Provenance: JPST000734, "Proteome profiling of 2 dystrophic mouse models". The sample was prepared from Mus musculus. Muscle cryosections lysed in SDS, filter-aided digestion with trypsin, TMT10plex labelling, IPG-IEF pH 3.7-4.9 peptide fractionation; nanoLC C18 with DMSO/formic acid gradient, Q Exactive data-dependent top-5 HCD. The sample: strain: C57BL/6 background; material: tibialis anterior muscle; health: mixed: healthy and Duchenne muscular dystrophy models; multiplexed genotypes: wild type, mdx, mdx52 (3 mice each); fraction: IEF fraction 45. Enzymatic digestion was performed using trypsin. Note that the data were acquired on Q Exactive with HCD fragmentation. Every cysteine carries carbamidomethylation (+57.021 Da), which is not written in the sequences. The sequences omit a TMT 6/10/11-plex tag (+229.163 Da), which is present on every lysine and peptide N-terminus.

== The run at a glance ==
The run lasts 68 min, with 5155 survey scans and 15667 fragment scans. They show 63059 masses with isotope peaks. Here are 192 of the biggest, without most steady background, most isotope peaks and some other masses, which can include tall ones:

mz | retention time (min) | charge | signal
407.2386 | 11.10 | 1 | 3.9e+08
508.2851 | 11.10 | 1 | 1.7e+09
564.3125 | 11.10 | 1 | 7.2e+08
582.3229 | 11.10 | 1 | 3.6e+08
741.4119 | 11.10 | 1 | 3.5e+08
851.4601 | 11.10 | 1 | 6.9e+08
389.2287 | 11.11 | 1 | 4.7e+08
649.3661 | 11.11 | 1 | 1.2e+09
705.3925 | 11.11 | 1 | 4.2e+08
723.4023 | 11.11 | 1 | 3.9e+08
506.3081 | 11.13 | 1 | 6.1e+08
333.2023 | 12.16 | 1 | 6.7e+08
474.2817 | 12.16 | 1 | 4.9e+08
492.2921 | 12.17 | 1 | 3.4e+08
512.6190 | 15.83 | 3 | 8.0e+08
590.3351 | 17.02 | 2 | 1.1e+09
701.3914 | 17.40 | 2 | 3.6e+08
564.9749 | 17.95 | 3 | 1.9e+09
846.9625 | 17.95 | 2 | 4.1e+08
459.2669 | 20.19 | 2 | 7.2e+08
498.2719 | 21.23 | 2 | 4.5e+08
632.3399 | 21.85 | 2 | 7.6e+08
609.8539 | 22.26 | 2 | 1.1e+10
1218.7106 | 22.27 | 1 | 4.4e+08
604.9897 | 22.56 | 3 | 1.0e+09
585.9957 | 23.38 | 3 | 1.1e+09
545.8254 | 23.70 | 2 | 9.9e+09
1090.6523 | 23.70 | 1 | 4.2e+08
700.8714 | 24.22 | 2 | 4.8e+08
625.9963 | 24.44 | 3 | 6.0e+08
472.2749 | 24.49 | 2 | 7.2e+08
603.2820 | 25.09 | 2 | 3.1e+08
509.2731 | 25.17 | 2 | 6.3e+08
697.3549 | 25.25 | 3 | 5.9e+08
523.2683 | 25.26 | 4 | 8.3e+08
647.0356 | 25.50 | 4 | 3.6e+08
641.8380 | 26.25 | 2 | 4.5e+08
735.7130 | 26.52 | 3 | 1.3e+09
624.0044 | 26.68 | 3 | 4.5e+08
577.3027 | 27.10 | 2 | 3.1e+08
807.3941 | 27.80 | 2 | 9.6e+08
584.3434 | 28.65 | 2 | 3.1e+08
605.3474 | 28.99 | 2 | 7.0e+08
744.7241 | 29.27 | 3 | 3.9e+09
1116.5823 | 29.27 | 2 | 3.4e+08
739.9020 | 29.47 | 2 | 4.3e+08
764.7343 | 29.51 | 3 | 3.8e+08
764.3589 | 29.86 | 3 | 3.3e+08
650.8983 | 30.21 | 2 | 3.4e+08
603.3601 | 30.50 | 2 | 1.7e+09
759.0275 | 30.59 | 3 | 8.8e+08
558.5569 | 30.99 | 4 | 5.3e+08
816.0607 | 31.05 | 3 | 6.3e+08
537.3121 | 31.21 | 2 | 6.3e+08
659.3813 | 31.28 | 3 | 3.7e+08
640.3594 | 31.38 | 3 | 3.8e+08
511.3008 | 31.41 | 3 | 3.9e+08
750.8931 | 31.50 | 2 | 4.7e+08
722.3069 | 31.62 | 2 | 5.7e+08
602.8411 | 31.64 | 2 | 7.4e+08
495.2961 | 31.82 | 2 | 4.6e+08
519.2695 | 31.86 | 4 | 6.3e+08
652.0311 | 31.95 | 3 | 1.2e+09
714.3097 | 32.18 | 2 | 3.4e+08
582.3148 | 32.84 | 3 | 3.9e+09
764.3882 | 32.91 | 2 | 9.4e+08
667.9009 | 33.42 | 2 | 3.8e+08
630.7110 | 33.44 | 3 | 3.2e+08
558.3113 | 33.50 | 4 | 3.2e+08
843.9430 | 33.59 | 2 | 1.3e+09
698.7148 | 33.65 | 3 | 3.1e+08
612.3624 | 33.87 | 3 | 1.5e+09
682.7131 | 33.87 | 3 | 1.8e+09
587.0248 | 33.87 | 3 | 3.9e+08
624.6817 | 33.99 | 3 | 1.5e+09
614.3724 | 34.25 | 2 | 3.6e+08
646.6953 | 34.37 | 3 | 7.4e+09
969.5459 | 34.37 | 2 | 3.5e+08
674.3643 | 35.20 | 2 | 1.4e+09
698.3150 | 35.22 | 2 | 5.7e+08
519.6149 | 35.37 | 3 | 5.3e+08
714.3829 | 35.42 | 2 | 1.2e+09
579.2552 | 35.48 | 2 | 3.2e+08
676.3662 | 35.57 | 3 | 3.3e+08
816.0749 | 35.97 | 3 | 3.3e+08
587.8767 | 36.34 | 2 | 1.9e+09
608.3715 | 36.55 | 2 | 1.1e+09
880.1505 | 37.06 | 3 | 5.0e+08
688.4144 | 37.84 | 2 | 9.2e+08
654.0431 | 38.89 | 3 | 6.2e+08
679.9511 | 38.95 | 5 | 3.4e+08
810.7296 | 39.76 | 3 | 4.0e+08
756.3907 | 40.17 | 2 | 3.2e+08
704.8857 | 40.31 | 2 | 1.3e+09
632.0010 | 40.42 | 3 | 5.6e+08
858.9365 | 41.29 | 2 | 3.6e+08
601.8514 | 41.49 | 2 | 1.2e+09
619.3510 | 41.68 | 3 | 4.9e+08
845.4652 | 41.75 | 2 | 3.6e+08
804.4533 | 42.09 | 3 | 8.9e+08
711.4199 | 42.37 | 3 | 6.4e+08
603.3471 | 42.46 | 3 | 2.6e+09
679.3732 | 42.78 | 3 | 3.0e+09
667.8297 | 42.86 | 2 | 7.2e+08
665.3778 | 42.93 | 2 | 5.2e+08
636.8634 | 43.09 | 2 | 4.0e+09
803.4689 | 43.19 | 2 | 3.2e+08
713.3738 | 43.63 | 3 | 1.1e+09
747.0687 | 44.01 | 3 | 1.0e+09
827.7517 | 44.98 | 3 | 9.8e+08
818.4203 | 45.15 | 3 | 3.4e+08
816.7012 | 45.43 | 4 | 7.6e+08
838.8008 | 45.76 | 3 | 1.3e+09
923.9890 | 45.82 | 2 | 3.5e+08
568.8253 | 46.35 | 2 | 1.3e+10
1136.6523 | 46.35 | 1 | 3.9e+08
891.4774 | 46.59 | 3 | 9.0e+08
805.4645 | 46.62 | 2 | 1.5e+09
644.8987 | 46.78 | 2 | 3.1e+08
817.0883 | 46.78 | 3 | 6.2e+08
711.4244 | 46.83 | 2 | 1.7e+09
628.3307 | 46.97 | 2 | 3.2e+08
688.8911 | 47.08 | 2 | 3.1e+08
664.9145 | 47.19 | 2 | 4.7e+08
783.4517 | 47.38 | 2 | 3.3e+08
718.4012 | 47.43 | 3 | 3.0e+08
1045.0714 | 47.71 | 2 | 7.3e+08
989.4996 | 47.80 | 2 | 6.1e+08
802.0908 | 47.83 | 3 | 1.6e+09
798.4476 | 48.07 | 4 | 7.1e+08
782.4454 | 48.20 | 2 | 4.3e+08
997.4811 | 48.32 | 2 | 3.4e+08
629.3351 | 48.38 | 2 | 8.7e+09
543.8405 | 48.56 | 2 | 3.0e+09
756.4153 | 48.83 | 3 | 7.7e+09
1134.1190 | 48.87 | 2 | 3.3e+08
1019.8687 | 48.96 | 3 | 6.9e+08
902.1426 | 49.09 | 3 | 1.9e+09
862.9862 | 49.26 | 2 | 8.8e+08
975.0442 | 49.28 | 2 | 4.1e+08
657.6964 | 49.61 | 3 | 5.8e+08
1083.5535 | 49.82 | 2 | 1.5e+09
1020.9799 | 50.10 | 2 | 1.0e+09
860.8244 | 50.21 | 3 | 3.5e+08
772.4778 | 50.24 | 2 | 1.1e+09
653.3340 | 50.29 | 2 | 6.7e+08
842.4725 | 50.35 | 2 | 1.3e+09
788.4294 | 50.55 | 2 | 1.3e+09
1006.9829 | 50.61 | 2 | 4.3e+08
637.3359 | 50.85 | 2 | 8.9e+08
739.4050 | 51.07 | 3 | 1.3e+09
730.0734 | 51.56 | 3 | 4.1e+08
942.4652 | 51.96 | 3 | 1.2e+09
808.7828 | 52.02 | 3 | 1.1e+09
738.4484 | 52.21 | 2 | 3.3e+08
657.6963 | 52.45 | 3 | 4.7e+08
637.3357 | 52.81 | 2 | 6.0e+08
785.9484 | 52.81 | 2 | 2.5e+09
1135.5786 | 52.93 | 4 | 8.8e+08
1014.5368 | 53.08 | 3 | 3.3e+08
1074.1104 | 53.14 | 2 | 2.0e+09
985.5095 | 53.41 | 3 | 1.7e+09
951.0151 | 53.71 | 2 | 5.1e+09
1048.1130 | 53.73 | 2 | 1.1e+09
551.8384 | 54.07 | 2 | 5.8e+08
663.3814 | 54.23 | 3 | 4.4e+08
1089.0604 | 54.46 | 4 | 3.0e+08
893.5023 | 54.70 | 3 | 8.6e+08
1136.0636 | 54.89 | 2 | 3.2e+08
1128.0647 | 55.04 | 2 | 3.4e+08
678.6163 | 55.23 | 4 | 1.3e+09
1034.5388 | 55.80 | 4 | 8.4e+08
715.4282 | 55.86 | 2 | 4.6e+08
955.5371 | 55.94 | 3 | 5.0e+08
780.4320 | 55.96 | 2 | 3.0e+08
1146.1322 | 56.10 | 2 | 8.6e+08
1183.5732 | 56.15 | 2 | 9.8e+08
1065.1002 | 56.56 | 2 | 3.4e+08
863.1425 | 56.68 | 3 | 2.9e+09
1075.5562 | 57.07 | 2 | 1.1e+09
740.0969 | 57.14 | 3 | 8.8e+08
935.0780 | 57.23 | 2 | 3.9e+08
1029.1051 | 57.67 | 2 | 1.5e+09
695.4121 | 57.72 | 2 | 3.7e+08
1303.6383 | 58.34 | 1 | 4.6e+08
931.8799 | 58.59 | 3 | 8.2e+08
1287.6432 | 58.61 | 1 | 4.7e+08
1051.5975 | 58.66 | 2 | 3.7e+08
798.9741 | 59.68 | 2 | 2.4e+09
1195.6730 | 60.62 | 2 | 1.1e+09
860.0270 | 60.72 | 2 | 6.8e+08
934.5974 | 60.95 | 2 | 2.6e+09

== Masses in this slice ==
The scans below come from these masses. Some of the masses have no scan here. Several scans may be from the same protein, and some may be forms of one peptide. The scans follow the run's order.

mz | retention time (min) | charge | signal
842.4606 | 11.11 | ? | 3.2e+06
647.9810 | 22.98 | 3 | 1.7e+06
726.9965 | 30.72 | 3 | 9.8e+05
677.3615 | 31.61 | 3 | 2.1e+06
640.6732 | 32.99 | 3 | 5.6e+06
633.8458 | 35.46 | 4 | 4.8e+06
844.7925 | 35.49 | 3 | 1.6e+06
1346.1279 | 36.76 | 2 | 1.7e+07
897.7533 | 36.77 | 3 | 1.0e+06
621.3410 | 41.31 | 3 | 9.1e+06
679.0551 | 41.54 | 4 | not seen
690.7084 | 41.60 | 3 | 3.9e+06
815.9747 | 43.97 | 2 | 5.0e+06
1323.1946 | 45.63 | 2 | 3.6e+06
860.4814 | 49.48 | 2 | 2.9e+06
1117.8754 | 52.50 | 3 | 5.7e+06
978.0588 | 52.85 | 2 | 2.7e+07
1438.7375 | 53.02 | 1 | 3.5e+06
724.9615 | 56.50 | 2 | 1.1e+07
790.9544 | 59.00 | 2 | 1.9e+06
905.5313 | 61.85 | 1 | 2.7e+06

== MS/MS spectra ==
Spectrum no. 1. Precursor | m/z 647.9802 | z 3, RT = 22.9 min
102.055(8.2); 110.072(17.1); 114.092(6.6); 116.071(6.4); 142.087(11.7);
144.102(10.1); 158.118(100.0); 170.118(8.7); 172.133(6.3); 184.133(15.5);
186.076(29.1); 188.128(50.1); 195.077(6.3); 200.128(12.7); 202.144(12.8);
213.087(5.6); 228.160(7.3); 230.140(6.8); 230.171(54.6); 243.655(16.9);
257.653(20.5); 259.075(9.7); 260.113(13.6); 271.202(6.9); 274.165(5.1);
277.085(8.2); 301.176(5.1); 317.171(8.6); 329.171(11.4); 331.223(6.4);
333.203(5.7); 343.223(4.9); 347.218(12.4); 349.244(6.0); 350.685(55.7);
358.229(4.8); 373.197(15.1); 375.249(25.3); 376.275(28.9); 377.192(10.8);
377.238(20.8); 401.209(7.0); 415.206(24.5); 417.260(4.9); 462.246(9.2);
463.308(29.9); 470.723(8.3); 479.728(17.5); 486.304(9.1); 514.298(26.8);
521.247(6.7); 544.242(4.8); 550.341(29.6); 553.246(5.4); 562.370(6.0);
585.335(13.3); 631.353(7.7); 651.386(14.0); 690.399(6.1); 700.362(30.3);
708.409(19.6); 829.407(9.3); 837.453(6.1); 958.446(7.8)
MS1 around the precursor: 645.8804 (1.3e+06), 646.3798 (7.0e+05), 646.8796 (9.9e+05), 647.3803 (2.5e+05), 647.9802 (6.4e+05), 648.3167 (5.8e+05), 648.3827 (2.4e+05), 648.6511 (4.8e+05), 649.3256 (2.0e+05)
Peak assignments: b4 2+ at 350.685, whole tag at 230.171, b4 at 700.362, y2 at 463.308, y3 at 550.341, y1 at 376.275, b2 at 514.298, b5 2+ at 415.206, b1 at 377.238, b2 2+ at 257.653, y5 at 708.409, b6 2+ at 479.728, imm(H) at 110.072, y4 at 651.386, b3 at 585.335, internal-EM(+15.99)-H2O at 259.075, b5 at 829.407, a2 at 486.304, b6-H2O 2+ at 470.723, imm(E) at 102.055, internal-EM(+15.99) at 277.085, b6 at 958.446, y6 at 837.453, y5-H2O at 690.399, a1 at 349.244, b7 2+ at 553.246, b7-H2O 2+ at 544.242
Candidate: FHADEEM(+15.99)EGTSSK
P(correct): 99%

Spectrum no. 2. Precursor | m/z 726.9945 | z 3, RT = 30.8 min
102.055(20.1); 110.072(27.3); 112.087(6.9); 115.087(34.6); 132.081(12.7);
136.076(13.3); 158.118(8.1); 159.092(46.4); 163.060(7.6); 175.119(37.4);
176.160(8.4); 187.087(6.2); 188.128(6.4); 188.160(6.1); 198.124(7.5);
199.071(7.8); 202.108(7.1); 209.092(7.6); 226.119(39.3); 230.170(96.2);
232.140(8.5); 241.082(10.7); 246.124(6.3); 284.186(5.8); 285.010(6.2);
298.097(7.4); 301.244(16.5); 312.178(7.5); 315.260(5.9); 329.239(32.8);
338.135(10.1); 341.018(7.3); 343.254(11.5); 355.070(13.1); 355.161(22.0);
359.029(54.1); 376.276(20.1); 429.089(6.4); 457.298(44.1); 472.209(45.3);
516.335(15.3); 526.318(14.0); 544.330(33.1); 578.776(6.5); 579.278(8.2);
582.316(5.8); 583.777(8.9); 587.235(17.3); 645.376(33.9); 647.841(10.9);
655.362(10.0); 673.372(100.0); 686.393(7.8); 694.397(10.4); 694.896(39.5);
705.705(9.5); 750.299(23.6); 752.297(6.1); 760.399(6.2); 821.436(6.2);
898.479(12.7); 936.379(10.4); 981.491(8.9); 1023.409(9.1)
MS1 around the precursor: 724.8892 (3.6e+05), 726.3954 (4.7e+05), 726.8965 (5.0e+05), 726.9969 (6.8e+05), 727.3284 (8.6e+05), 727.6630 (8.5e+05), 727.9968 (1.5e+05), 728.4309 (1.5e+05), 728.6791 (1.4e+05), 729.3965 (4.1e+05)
Peak assignments: b4 at 673.372, whole tag at 230.170, imm(W) at 159.092, y3 at 472.209, b2 at 457.298, internal-PQ at 226.119, y1 at 175.119, a4 at 645.376, b3 at 544.330, b1 at 329.239, imm(H) at 110.072, y5 at 750.299, internal-EPQ at 355.161, imm(E) at 102.055, y4 at 587.235, a1 at 301.244, a3 at 516.335, b3-H2O at 526.318, imm(Y) at 136.076, b6 at 898.479, y6 at 936.379, b4-H2O at 655.362, y7 at 1023.409, y2 at 312.178, internal-PQ-CO at 198.124, internal-CH at 298.097, imm(R-NH3) at 112.087
Candidate: VQSEPQEESWYDCHR
P(correct): 99%

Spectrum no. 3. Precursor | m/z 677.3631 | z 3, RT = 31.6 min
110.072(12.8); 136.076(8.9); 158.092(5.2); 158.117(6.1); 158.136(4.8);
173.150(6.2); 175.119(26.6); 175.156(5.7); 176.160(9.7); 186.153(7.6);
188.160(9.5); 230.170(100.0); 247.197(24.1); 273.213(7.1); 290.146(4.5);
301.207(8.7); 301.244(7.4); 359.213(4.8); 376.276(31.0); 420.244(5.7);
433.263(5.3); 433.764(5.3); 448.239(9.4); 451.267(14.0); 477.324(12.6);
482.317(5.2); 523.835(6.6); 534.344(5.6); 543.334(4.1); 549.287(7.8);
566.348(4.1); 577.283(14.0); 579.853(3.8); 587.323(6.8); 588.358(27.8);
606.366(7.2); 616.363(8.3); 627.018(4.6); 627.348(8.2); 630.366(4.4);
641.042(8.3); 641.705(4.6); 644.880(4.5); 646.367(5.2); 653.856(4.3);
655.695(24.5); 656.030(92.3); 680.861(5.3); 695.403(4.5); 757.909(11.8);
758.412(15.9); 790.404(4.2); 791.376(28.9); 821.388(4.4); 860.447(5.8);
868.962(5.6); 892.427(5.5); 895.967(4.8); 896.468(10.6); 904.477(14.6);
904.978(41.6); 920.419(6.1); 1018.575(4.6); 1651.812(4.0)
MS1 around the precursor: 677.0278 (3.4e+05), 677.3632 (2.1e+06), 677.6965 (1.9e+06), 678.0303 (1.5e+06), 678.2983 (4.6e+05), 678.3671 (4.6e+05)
Peak assignments: whole tag at 230.170, parent-CH4SO 3+ at 656.030, y1 at 376.276, b4 at 791.376, y3-H2O at 588.358, b2 at 577.283, y2 at 477.324, b1 at 448.239, a2 at 549.287, y3 at 606.366, b5 at 920.419, a1 at 420.244, a5 at 892.427, y4 2+ at 482.317
Candidate: W(+31.99)EVDEM(+15.99)KETK
P(correct): 90%

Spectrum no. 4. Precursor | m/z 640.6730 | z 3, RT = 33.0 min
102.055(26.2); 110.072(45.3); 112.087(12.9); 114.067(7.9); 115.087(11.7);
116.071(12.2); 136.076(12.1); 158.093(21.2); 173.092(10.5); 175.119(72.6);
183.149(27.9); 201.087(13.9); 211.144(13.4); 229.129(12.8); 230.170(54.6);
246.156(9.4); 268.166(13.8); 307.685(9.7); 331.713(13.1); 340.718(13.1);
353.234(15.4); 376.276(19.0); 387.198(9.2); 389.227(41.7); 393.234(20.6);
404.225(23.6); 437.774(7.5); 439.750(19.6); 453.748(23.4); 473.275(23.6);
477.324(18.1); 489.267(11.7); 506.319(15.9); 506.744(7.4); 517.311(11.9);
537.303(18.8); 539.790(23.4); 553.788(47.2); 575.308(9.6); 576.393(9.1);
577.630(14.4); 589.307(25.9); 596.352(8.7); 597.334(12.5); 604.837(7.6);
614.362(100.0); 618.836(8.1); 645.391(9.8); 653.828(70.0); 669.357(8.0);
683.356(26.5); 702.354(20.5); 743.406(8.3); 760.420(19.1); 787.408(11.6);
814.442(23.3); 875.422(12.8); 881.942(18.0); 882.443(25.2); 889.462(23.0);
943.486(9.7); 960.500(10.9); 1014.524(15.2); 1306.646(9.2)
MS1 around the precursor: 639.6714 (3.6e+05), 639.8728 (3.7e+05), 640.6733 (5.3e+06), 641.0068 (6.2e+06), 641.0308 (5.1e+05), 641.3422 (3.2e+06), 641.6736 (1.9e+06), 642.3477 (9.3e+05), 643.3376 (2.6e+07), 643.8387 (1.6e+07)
Peak assignments: y6 at 614.362, y1 at 175.119, b9 2+ at 653.828, whole tag at 230.170, b7 2+ at 553.788, b4 2+ at 389.227, internal-PL-CO at 183.149, imm(E) at 102.055, b8 2+ at 589.307, y4 at 404.225, b5 2+ at 453.748, y8 at 814.442, b5-NH3 at 889.462, y1-NH3 at 158.093, b1 at 393.234, b10 2+ at 702.354, b4-NH3 at 760.420, b2 at 506.319, y10 at 1014.524, internal-EA at 201.087, internal-PLG at 268.166, internal-PL at 211.144, b3 2+ at 331.713, imm(R-NH3) at 112.087, y2-NH3 at 229.129, y6-NH3 at 597.334, imm(Y) at 136.076, y5 at 517.311, b6 2+ at 489.267, b12 2+ at 787.408, b6-NH3 at 960.500, internal-TA at 173.092, b3-NH3 at 645.391, y6 2+ at 307.685, y9 at 943.486, y2 at 246.156, y4-NH3 at 387.198, b9 at 1306.646, y6-H2O at 596.352, y7 at 743.406
Candidate: YLRDEAEAEPLGTAR
P(correct): 99%

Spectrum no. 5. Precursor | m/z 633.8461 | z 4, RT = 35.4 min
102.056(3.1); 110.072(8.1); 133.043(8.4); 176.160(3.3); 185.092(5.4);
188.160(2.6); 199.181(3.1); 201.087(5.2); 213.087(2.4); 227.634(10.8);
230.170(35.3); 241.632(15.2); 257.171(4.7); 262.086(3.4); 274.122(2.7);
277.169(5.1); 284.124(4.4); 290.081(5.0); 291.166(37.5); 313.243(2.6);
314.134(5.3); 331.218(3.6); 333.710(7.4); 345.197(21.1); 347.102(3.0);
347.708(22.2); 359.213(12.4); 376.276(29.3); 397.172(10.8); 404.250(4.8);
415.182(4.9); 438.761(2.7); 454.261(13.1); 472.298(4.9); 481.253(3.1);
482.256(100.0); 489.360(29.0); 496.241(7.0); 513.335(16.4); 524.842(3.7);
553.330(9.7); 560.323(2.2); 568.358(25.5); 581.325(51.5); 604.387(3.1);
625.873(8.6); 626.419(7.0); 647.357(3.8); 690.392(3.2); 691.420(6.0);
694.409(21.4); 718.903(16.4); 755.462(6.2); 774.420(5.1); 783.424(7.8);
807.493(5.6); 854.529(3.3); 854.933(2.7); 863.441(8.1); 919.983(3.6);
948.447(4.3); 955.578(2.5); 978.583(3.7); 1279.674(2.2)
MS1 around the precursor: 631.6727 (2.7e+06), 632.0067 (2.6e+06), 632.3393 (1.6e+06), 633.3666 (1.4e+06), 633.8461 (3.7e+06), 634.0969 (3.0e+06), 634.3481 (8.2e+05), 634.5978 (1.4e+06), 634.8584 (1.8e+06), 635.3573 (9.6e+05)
Peak assignments: b2 at 482.256, b3 at 581.325, b3 2+ at 291.166, whole tag at 230.170, y1 at 376.276, y2 at 489.360, y6 2+ at 568.358, b4 2+ at 347.708, b4 at 694.409, b1 at 345.197, y9 2+ at 718.903, b2 2+ at 241.632, a2 at 454.261, a3 at 553.330, y7 2+ at 625.873, imm(C(cam)) at 133.043, y11 2+ at 863.441, imm(H) at 110.072, y10 2+ at 783.424, y4 at 691.420, b5 at 807.493, y10-H2O 2+ at 774.420, internal-CE at 290.081, b5 2+ at 404.250, internal-DSKS at 647.357, y5 2+ at 524.842, y12 2+ at 919.983, internal-CE-CO at 262.086, y8 2+ at 690.392, imm(E) at 102.056, y3 at 604.387, internal-CEG at 347.102, y11-NH3 2+ at 854.933, internal-LC at 274.122, internal-DSK at 560.323
Candidate: DHVLLCEGEDSKSDLK
P(correct): 99%

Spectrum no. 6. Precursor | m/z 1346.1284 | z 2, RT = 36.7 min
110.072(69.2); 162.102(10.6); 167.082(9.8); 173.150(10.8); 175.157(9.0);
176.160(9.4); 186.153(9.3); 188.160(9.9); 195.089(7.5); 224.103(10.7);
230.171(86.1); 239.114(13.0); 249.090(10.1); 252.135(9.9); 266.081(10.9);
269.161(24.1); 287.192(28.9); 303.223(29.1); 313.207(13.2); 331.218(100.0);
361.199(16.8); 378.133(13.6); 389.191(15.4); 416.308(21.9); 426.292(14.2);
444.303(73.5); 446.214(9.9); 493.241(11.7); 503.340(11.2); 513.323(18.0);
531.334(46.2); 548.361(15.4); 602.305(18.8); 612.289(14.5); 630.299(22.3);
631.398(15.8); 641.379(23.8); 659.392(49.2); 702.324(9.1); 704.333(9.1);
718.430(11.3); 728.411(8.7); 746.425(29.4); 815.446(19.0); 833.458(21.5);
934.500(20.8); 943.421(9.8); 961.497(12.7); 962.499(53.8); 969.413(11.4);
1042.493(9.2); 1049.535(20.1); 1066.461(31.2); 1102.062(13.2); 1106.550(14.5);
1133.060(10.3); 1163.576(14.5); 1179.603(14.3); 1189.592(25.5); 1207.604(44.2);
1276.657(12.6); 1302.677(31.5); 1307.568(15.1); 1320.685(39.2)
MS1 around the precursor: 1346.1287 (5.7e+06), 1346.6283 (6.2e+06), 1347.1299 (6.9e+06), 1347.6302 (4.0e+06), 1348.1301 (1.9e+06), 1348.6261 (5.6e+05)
Peak assignments: b1 at 331.218, whole tag at 230.171, b2 at 444.303, imm(H) at 110.072, b7 at 962.499, b4 at 659.392, b3 at 531.334, b10 at 1207.604, b11 at 1320.685, b11-H2O at 1302.677, y10-CH4SO at 1066.461, b5 at 746.425, a1 at 303.223, b10-H2O at 1189.592, b4-H2O at 641.379, a2 at 416.308, b6 at 833.458, a7 at 934.500, b8 at 1049.535, b6-H2O at 815.446, b3-H2O at 513.323, a4 at 631.398, internal-PPGH at 389.191, y13-CH4SO at 1307.568, b9 at 1106.550, a10 at 1179.603, b2-H2O at 426.292, internal-TM(+15.99)E at 378.133, internal-HT at 239.114, internal-PSGPPG at 493.241, y9-CH4SO at 969.413, a5 at 718.430, a3 at 503.340, y2 at 266.081, internal-TM(+15.99) at 249.090, internal-GPP at 252.135, b5-H2O at 728.411, internal-GH at 195.089
Candidate: TLSQSSESGTLPSGPPGHTM(+15.99)EVSC
P(correct): 98%

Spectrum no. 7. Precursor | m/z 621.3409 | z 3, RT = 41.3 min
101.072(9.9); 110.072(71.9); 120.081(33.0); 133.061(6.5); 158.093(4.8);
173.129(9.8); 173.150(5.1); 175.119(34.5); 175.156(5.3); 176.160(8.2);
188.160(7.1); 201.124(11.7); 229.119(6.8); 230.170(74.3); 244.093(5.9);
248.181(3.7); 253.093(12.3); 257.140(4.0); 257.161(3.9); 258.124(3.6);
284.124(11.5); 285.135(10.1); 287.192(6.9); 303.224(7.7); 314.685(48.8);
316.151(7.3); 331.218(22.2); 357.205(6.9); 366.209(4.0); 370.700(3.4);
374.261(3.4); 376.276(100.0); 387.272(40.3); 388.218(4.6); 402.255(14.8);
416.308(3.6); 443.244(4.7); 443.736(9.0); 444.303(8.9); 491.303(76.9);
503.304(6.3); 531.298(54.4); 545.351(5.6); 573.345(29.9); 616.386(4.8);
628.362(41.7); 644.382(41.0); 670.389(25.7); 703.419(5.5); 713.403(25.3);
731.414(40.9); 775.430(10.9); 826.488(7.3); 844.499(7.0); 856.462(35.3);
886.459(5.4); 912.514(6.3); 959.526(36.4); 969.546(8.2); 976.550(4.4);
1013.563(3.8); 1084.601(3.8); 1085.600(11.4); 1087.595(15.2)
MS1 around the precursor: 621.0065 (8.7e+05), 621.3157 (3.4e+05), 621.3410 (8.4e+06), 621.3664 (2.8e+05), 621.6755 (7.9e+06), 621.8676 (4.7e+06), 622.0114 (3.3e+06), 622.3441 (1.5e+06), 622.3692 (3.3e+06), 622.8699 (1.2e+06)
Peak assignments: y1 at 376.276, y2 at 491.303, whole tag at 230.170, imm(H) at 110.072, b3 at 531.298, y3 2+ at 314.685, y3 at 628.362, b4 at 644.382, b5 at 731.414, b7 at 959.526, imm(F) at 120.081, b5-H2O at 713.403, b1 at 331.218, b2 at 402.255, internal-HD at 253.093, internal-LS at 201.124, y4 at 775.430, internal-FH at 285.135, imm(Q) at 101.072, internal-LS-CO at 173.129, y5-NH3 2+ at 443.736, a1 at 303.224, internal-SLD at 316.151, b6-H2O at 826.488, b6 at 844.499, internal-LD at 229.119, a3 at 503.304, internal-DQ at 244.093, a5 at 703.419, y5-NH3 at 886.459, a4 at 616.386, y5-H2O 2+ at 443.244, y4 2+ at 388.218, internal-FH-CO at 257.140, a2 at 374.261
Candidate: TAELSLDQFHDK
P(correct): 99%
Further peaks fit a co-eluting peptide: TLEPADIVR [z=2] - y1 at 175.119, y3 at 387.272, b2 at 444.303, b3 at 573.345, y6 at 670.389, b6 at 856.462, y8 at 912.514, b7 at 969.546

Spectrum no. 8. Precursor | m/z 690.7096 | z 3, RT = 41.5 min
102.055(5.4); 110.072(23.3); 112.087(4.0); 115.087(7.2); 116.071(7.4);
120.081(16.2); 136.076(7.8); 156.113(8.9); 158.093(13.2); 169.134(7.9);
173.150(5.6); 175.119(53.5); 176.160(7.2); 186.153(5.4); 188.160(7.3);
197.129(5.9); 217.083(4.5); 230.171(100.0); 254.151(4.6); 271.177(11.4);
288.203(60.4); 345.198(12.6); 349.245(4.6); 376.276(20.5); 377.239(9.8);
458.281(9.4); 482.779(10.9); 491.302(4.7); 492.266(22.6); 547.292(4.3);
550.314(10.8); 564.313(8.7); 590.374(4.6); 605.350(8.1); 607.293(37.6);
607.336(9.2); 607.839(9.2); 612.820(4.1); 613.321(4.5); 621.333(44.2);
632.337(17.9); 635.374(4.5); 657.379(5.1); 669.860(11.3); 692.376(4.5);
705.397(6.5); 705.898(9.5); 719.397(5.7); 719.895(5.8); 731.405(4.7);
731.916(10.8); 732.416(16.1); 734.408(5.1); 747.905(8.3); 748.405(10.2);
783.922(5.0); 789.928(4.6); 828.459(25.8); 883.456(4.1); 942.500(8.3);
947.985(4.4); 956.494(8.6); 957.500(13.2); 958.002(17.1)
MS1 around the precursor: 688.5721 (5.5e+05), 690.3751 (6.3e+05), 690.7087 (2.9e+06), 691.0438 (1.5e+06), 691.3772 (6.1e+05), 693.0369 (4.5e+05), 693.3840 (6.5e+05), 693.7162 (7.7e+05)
Peak assignments: whole tag at 230.171, y2 at 288.203, y1 at 175.119, b6 2+ at 621.333, b3 at 607.293, y8 at 828.459, b2 at 492.266, y6 at 632.337, imm(F) at 120.081, y11 2+ isotope at 732.416, y1-NH3 at 158.093, y2-NH3 at 271.177, b7 2+ at 669.860, b4 2+ at 482.779, y11 2+ at 731.916, b9 2+ isotope at 748.405, b1 at 377.239, b5 2+ at 564.313, b9 2+ at 747.905, y9 at 942.500, internal-PV-CO at 169.134, imm(Y) at 136.076, internal-PV at 197.129, b8 2+ isotope at 719.895, b8 2+ at 719.397, imm(E) at 102.055, y7 at 731.405, internal-PVG at 254.151, a1 at 349.245, internal-KYN at 635.374, internal-SE at 217.083, b6-NH3 2+ isotope at 613.321, b6-NH3 2+ at 612.820, imm(R-NH3) at 112.087
Candidate: FN(+0.98)DKYNPVGASELR via the M+1 peak
P(correct): 90%

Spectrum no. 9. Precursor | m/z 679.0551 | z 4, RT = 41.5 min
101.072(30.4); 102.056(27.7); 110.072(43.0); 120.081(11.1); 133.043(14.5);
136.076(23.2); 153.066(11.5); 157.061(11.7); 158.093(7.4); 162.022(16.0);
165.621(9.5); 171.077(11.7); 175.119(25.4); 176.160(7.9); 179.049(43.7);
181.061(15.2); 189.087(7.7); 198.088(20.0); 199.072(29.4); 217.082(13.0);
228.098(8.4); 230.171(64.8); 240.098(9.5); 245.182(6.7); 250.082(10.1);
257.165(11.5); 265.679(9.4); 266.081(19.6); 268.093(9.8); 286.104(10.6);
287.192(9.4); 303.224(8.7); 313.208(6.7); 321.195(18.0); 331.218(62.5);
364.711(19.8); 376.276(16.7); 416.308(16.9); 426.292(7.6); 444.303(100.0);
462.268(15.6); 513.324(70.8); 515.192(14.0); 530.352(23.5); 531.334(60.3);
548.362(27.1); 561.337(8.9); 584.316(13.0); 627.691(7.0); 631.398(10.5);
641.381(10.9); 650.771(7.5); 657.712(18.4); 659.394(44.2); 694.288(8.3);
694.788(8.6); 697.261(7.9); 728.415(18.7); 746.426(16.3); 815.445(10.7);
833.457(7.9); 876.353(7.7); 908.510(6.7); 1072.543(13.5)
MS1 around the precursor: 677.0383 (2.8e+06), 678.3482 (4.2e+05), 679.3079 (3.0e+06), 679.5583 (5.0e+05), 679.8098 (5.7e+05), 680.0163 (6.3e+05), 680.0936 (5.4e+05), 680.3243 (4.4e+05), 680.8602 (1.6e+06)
Peak assignments: b2 at 444.303, b3-H2O at 513.324, whole tag at 230.171, b1 at 331.218, b3 at 531.334, b4 at 659.394, y1 at 179.049, imm(H) at 110.072, imm(Q) at 101.072, internal-SE-H2O at 199.072, imm(E) at 102.056, y2 at 266.081, b5-H2O at 728.415, a2 at 416.308, b5 at 746.426, imm(C(cam)) at 133.043, internal-SE at 217.082, b4-H2O at 641.381, b6-H2O at 815.445, a4 at 631.398, a1 at 303.224, b6 at 833.457, y13 2+ at 697.261, y17 2+ at 876.353, internal-SE-CO at 189.087, b2-H2O at 426.292
Candidate: TLSQSSESGTLPSGPPGHTMEVSC + a calcium ion in place of two protons (+37.947 Da) (site open)
P(correct): 40%

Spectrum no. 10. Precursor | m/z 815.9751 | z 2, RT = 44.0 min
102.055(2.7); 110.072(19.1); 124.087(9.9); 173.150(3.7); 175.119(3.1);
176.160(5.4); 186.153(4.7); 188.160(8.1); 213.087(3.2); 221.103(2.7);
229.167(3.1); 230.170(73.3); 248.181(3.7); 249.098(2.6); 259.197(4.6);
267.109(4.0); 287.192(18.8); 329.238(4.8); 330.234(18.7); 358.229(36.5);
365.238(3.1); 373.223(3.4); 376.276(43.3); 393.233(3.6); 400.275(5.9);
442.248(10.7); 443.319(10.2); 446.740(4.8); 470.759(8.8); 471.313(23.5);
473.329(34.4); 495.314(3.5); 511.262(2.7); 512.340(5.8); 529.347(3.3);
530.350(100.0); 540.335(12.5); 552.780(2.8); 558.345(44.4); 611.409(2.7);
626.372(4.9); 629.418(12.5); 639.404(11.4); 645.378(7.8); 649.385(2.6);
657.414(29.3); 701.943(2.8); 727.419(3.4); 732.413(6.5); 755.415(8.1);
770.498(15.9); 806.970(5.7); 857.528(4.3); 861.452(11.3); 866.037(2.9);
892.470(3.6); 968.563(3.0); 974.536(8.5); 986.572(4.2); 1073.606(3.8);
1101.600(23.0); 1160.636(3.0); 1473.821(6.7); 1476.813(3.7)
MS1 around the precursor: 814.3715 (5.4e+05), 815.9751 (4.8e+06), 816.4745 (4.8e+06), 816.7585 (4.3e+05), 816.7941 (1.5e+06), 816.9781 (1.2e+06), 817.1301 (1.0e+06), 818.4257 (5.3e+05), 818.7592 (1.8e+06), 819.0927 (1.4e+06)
Peak assignments: y3 at 530.350, whole tag at 230.170, b4 at 558.345, y1 at 376.276, b2 at 358.229, y2 at 473.329, b5 at 657.414, b3 at 471.313, b9 at 1101.600, b1 at 287.192, a2 at 330.234, b6 at 770.498, b4-H2O at 540.335, a5 at 629.418, b5-H2O at 639.404, y6 at 861.452, a3 at 443.319, y7 at 974.536, y4 at 645.378, y3-H2O at 512.340, parent-H2O 2+ at 806.970, a1 at 259.197, b7 at 857.528, b8 at 986.572, y8 at 1073.606, b8-H2O at 968.563, y9 at 1160.636, imm(E) at 102.055
Candidate: GALSVISEDGPK
P(correct): 99%

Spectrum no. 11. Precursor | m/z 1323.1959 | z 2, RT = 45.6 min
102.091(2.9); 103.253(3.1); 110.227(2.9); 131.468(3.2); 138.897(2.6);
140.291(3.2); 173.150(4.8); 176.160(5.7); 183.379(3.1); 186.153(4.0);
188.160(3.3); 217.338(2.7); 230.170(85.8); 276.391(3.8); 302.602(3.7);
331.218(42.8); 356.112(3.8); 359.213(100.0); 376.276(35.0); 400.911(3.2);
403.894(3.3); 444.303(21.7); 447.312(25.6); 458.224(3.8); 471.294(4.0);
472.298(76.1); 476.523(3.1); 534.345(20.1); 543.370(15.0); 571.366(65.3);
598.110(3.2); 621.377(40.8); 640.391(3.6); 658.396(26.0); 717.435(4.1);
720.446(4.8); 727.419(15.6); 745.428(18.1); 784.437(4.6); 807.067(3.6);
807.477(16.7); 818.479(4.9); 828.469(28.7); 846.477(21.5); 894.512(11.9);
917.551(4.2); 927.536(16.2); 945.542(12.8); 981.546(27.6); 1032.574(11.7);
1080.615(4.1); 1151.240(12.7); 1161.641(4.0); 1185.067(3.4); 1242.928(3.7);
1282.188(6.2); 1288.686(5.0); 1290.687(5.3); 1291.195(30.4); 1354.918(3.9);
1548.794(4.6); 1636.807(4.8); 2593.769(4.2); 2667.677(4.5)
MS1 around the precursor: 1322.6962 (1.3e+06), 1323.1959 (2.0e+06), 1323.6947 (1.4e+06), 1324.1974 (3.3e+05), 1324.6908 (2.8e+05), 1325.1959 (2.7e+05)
Peak assignments: b1 at 359.213, whole tag at 230.170, b2 at 472.298, b3 at 571.366, a1 at 331.218, y4 at 621.377, y1 at 376.276, parent-CH4SO 2+ isotope at 1291.195, b6-H2O at 828.469, y8 at 981.546, b4 at 658.396, y2 at 447.312, a2 at 444.303, b6 at 846.477, y3 at 534.345, b5 at 745.428, y6 at 807.477, b7-H2O at 927.536, b5-H2O at 727.419, a3 at 543.370, b7 at 945.542, y7 at 894.512, b8 at 1032.574, parent-CH4SO 2+ at 1290.687, b11 at 1288.686, a6 at 818.479, y5 at 720.446, a7 at 917.551, y9 at 1080.615, a5 at 717.435, b4-H2O at 640.391
Candidate: ELVSSTVSGAQEM(+15.99)VSSSVSSAK via the M+1 peak
P(correct): 99%

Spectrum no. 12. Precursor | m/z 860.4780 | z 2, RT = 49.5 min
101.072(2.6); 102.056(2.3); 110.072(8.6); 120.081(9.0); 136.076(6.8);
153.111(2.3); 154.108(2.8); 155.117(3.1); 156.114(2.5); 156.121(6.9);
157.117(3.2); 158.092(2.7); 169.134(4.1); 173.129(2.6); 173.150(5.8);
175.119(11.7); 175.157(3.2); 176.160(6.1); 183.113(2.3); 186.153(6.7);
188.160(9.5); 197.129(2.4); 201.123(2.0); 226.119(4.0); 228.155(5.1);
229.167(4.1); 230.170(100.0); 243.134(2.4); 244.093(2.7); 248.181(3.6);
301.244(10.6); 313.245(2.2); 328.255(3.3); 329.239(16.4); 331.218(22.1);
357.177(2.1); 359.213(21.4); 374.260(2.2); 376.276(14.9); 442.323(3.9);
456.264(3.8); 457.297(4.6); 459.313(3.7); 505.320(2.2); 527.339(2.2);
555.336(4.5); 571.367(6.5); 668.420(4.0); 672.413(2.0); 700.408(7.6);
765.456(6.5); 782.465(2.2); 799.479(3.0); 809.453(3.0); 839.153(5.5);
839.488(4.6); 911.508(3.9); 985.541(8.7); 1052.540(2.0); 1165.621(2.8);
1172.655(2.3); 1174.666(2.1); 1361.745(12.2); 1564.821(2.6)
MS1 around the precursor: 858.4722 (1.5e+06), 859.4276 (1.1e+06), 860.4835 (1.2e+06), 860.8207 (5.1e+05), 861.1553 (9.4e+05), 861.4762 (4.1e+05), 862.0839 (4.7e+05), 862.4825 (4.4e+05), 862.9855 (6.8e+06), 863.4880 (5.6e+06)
Peak assignments: whole tag at 230.170, a1 at 331.218, b1 at 359.213, y12 at 1361.745, y1 at 175.119, imm(Y) at 136.076, b3 at 555.336, b4 at 668.420, b6 at 911.508, b2 at 456.264, y7 at 809.453, y10 at 1165.621, y1-NH3 at 158.092, imm(E) at 102.056, b5 at 782.465, a3 at 527.339, internal-LNE at 357.177, y9 at 1052.540
Candidate: EPVLNEISATYVR
P(correct): 99%

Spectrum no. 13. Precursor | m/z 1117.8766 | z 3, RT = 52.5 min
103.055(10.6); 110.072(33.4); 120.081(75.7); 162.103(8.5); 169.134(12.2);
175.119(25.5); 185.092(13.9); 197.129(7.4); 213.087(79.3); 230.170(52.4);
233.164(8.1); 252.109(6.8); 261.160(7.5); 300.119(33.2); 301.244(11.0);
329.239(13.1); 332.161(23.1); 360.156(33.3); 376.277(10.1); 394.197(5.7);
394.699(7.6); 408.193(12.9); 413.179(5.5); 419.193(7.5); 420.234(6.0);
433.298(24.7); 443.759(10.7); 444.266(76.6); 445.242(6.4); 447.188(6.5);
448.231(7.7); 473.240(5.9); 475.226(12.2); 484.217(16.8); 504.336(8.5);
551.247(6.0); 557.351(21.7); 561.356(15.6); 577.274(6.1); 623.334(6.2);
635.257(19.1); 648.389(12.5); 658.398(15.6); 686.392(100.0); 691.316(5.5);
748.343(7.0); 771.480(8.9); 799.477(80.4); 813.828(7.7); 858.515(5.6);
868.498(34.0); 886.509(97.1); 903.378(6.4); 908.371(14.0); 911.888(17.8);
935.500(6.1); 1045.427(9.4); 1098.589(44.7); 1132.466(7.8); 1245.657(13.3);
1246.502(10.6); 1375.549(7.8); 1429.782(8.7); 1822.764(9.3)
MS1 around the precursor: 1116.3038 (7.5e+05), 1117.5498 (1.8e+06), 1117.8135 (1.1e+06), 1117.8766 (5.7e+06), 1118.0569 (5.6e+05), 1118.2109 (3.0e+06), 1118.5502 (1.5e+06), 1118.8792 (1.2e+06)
Peak assignments: b4 at 686.392, b6 at 886.509, b5 at 799.477, internal-PD at 213.087, b2 at 444.266, imm(F) at 120.081, whole tag at 230.170, b8 at 1098.589, b6-H2O at 868.498, imm(H) at 110.072, internal-PDF at 360.156, internal-SPD at 300.119, y1 at 175.119, b3 at 557.351, y5 at 635.257, y16 2+ at 911.888, a4 at 658.398, y7 at 908.371, internal-SP at 185.092, b9 at 1245.657, b1 at 329.239, y4 at 475.226, internal-VP-CO at 169.134, a1 at 301.244, y10 at 1246.502, y8 at 1045.427, y16 at 1822.764, a5 at 771.480, b11 at 1429.782, internal-FL-CO at 233.164, y11 at 1375.549, y9 at 1132.466, internal-PVGGH at 448.231, y14 2+ at 813.828, internal-FL at 261.160, internal-VP at 197.129, y6 at 748.343, internal-GGH at 252.109, internal-SPDF at 447.188, y16-NH3 2+ at 903.378, internal-PVGGHE at 577.274, internal-PDFL at 473.240, a6 at 858.515
Candidate: VDLEISPDFLAVPVGGHENSHCICGNER via the M+1 peak
P(correct): 99%

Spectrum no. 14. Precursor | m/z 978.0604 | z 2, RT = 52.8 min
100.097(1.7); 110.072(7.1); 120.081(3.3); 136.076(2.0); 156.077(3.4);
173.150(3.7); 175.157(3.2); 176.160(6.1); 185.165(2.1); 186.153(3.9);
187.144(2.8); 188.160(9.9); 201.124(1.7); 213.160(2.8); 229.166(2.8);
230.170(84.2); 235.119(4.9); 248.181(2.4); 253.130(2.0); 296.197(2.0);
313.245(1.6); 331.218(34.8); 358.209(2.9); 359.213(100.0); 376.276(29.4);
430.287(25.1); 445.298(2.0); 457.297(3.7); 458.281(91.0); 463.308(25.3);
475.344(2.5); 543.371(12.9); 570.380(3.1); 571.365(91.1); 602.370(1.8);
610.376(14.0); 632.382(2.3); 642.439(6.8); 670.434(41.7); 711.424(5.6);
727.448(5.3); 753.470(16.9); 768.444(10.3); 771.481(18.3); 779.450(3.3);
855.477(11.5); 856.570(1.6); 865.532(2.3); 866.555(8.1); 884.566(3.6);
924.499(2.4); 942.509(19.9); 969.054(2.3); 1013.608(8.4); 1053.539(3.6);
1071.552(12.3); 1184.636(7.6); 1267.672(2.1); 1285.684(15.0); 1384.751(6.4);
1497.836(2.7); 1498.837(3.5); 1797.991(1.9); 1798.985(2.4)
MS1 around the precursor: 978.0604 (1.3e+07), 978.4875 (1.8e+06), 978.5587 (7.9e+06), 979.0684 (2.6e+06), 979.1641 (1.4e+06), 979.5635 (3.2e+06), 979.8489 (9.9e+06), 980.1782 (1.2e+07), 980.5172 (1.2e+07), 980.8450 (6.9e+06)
Peak assignments: b1 at 359.213, b3 at 571.365, b2 at 458.281, whole tag at 230.170, b4 at 670.434, a1 at 331.218, y1 at 376.276, y2 at 463.308, a2 at 430.287, y7 at 942.509, b5 at 771.481, b5-H2O at 753.470, y10 at 1285.684, y3 at 610.376, a3 at 543.371, y8 at 1071.552, y6 at 855.477, y5 at 768.444, b7 at 1013.608, b6-H2O at 866.555, y9 at 1184.636, a4 at 642.439, y11 at 1384.751, y4 at 711.424, b6 at 884.566, y8-H2O at 1053.539, y12 isotope at 1498.837, imm(F) at 120.081, internal-VL at 213.160, y12 at 1497.836, y7-H2O at 924.499, parent-H2O 2+ at 969.054, y10-H2O at 1267.672, internal-VL-CO at 185.165, y2-H2O at 445.298, internal-VT at 201.124, a6 at 856.570
Candidate: EVLVTIESSGTFSK
P(correct): 99%

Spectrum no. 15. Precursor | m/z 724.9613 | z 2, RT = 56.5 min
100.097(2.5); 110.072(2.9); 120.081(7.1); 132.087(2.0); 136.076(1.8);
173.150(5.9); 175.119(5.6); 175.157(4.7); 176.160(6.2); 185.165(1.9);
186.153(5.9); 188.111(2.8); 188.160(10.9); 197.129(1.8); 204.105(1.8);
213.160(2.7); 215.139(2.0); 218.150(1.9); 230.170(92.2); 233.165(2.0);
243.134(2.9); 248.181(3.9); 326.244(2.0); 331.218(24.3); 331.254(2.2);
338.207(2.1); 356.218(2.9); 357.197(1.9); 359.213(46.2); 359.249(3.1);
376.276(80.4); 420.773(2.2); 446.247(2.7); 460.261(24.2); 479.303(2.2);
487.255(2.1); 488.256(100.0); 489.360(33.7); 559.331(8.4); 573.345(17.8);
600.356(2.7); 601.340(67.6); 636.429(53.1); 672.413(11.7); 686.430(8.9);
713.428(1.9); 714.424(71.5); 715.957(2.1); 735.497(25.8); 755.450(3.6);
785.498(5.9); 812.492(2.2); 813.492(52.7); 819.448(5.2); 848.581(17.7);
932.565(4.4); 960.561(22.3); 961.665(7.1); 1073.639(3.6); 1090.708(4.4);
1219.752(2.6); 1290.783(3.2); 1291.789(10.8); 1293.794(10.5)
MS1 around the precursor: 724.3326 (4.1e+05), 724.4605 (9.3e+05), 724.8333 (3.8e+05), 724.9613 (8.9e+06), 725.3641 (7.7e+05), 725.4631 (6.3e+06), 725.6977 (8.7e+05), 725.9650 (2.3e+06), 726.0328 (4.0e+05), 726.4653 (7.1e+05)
Peak assignments: b2 at 488.256, whole tag at 230.170, y1 at 376.276, b4 at 714.424, b3 at 601.340, y3 at 636.429, b5 at 813.492, b1 at 359.213, y2 at 489.360, y4 at 735.497, a1 at 331.218, a2 at 460.261, b6 at 960.561, a3 at 573.345, y5 at 848.581, a4 at 686.430, imm(F) at 120.081, y6 at 961.665, a5 at 785.498, y7 at 1090.708, a6 at 932.565, b7 at 1073.639, y1-NH3 at 359.249, internal-EI at 243.134, internal-EIL at 356.218, internal-LV at 213.160, parent-H2O 2+ at 715.957, internal-EIL-H2O at 338.207, internal-ILV at 326.244, internal-EI-CO at 215.139, internal-LV-CO at 185.165
Candidate: EEILVFIK
P(correct): 99%

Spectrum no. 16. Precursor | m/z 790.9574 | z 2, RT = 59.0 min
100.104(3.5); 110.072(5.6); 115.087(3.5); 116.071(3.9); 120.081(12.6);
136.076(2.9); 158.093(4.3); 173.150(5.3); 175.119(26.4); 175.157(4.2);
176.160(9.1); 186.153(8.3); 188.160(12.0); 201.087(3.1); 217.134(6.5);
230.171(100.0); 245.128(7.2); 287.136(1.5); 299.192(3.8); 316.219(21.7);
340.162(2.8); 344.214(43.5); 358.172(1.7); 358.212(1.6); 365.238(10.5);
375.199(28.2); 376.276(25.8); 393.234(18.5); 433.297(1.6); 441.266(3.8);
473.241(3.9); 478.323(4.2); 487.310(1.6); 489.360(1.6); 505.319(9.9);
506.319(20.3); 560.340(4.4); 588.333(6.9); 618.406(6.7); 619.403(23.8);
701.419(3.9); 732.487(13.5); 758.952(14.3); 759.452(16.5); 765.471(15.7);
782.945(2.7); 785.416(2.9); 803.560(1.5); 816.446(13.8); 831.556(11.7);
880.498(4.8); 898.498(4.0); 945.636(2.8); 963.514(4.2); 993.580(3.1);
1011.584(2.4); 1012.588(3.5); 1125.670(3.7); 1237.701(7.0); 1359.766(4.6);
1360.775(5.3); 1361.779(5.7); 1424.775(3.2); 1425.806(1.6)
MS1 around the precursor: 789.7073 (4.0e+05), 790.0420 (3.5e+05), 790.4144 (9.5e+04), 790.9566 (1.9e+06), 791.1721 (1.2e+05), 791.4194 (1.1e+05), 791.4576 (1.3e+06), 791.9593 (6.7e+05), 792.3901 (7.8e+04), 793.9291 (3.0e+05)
Peak assignments: whole tag at 230.171, b1 at 344.214, y1 at 376.276, a1 at 316.219, y4 at 765.471, b5 at 816.446, imm(F) at 120.081, y2 at 505.319, y8 at 1237.701, b3 at 588.333, y3 at 618.406, y5 at 880.498, a3 at 560.340, b6 at 963.514, internal-PFLD at 473.241, b4 at 701.419, b2 at 441.266, y6 at 993.580, internal-PFL at 358.212, y2-H2O at 487.310
Candidate: NPFLDFLQ(+0.98)K
P(correct): 99%

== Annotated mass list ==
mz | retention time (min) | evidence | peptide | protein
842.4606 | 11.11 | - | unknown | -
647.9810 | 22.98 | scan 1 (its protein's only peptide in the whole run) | FHADEEM(+15.99)EGTSSK | Prex1 (rests on one peptide)
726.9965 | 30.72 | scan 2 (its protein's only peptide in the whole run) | VQSEPQEESWYDCHR | Ddx20 (rests on one peptide)
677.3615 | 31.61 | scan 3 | W(+31.99)EVDEM(+15.99)KETK | Canx
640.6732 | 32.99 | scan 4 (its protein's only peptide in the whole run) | YLRDEAEAEPLGTAR | Dhrsx (rests on one peptide)
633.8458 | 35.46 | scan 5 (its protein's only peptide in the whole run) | DHVLLCEGEDSKSDLK | Jpt2 (rests on one peptide)
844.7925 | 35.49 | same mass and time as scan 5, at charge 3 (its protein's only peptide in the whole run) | DHVLLCEGEDSKSDLK | Jpt2 (rests on one peptide)
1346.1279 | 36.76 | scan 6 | TLSQSSESGTLPSGPPGHTM(+15.99)EVSC | Ndrg2
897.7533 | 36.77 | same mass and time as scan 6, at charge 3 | TLSQSSESGTLPSGPPGHTM(+15.99)EVSC | Ndrg2
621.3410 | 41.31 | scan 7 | TAELSLDQFHDK | Canx
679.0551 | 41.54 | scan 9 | TLSQSSESGTLPSGPPGHTMEVSC plus a calcium ion in place of two protons (+37.947 Da), site not determined (only a guess) | Ndrg2, if the peptide is right
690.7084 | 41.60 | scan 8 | FN(+0.98)DKYNPVGASELR via the M+1 peak | Ampd1
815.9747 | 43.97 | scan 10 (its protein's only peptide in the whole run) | GALSVISEDGPK | Fhip2a (rests on one peptide)
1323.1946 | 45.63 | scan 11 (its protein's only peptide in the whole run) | ELVSSTVSGAQEM(+15.99)VSSSVSSAK via the M+1 peak | Plin3 (rests on one peptide)
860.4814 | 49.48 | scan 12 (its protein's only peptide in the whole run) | EPVLNEISATYVR | Nmnat3 (rests on one peptide)
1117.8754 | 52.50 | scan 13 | VDLEISPDFLAVPVGGHENSHCICGNER via the M+1 peak | Pzp
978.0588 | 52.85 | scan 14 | EVLVTIESSGTFSK | Pzp
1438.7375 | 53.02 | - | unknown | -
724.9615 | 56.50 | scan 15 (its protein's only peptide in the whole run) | EEILVFIK | Rabggtb (rests on one peptide)
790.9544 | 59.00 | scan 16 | NPFLDFLQ(+0.98)K | Ampd1
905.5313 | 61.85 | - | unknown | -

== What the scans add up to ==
- Scans 3 and 7: 2 peptides of Calnexin (Canx, P35564). These scans cover residues 105-114 and 172-183 of its 591 residues.
- Scans 8 and 16: 2 peptides of AMP deaminase 1 (Ampd1, Q3V1D3). These scans cover residues 373-386 and 630-638 of its 745 residues.
- Scans 13 and 14: 2 peptides of Pregnancy zone protein (Pzp, Q61838). These scans cover residues 838-865 and 1293-1306 of its 1495 residues.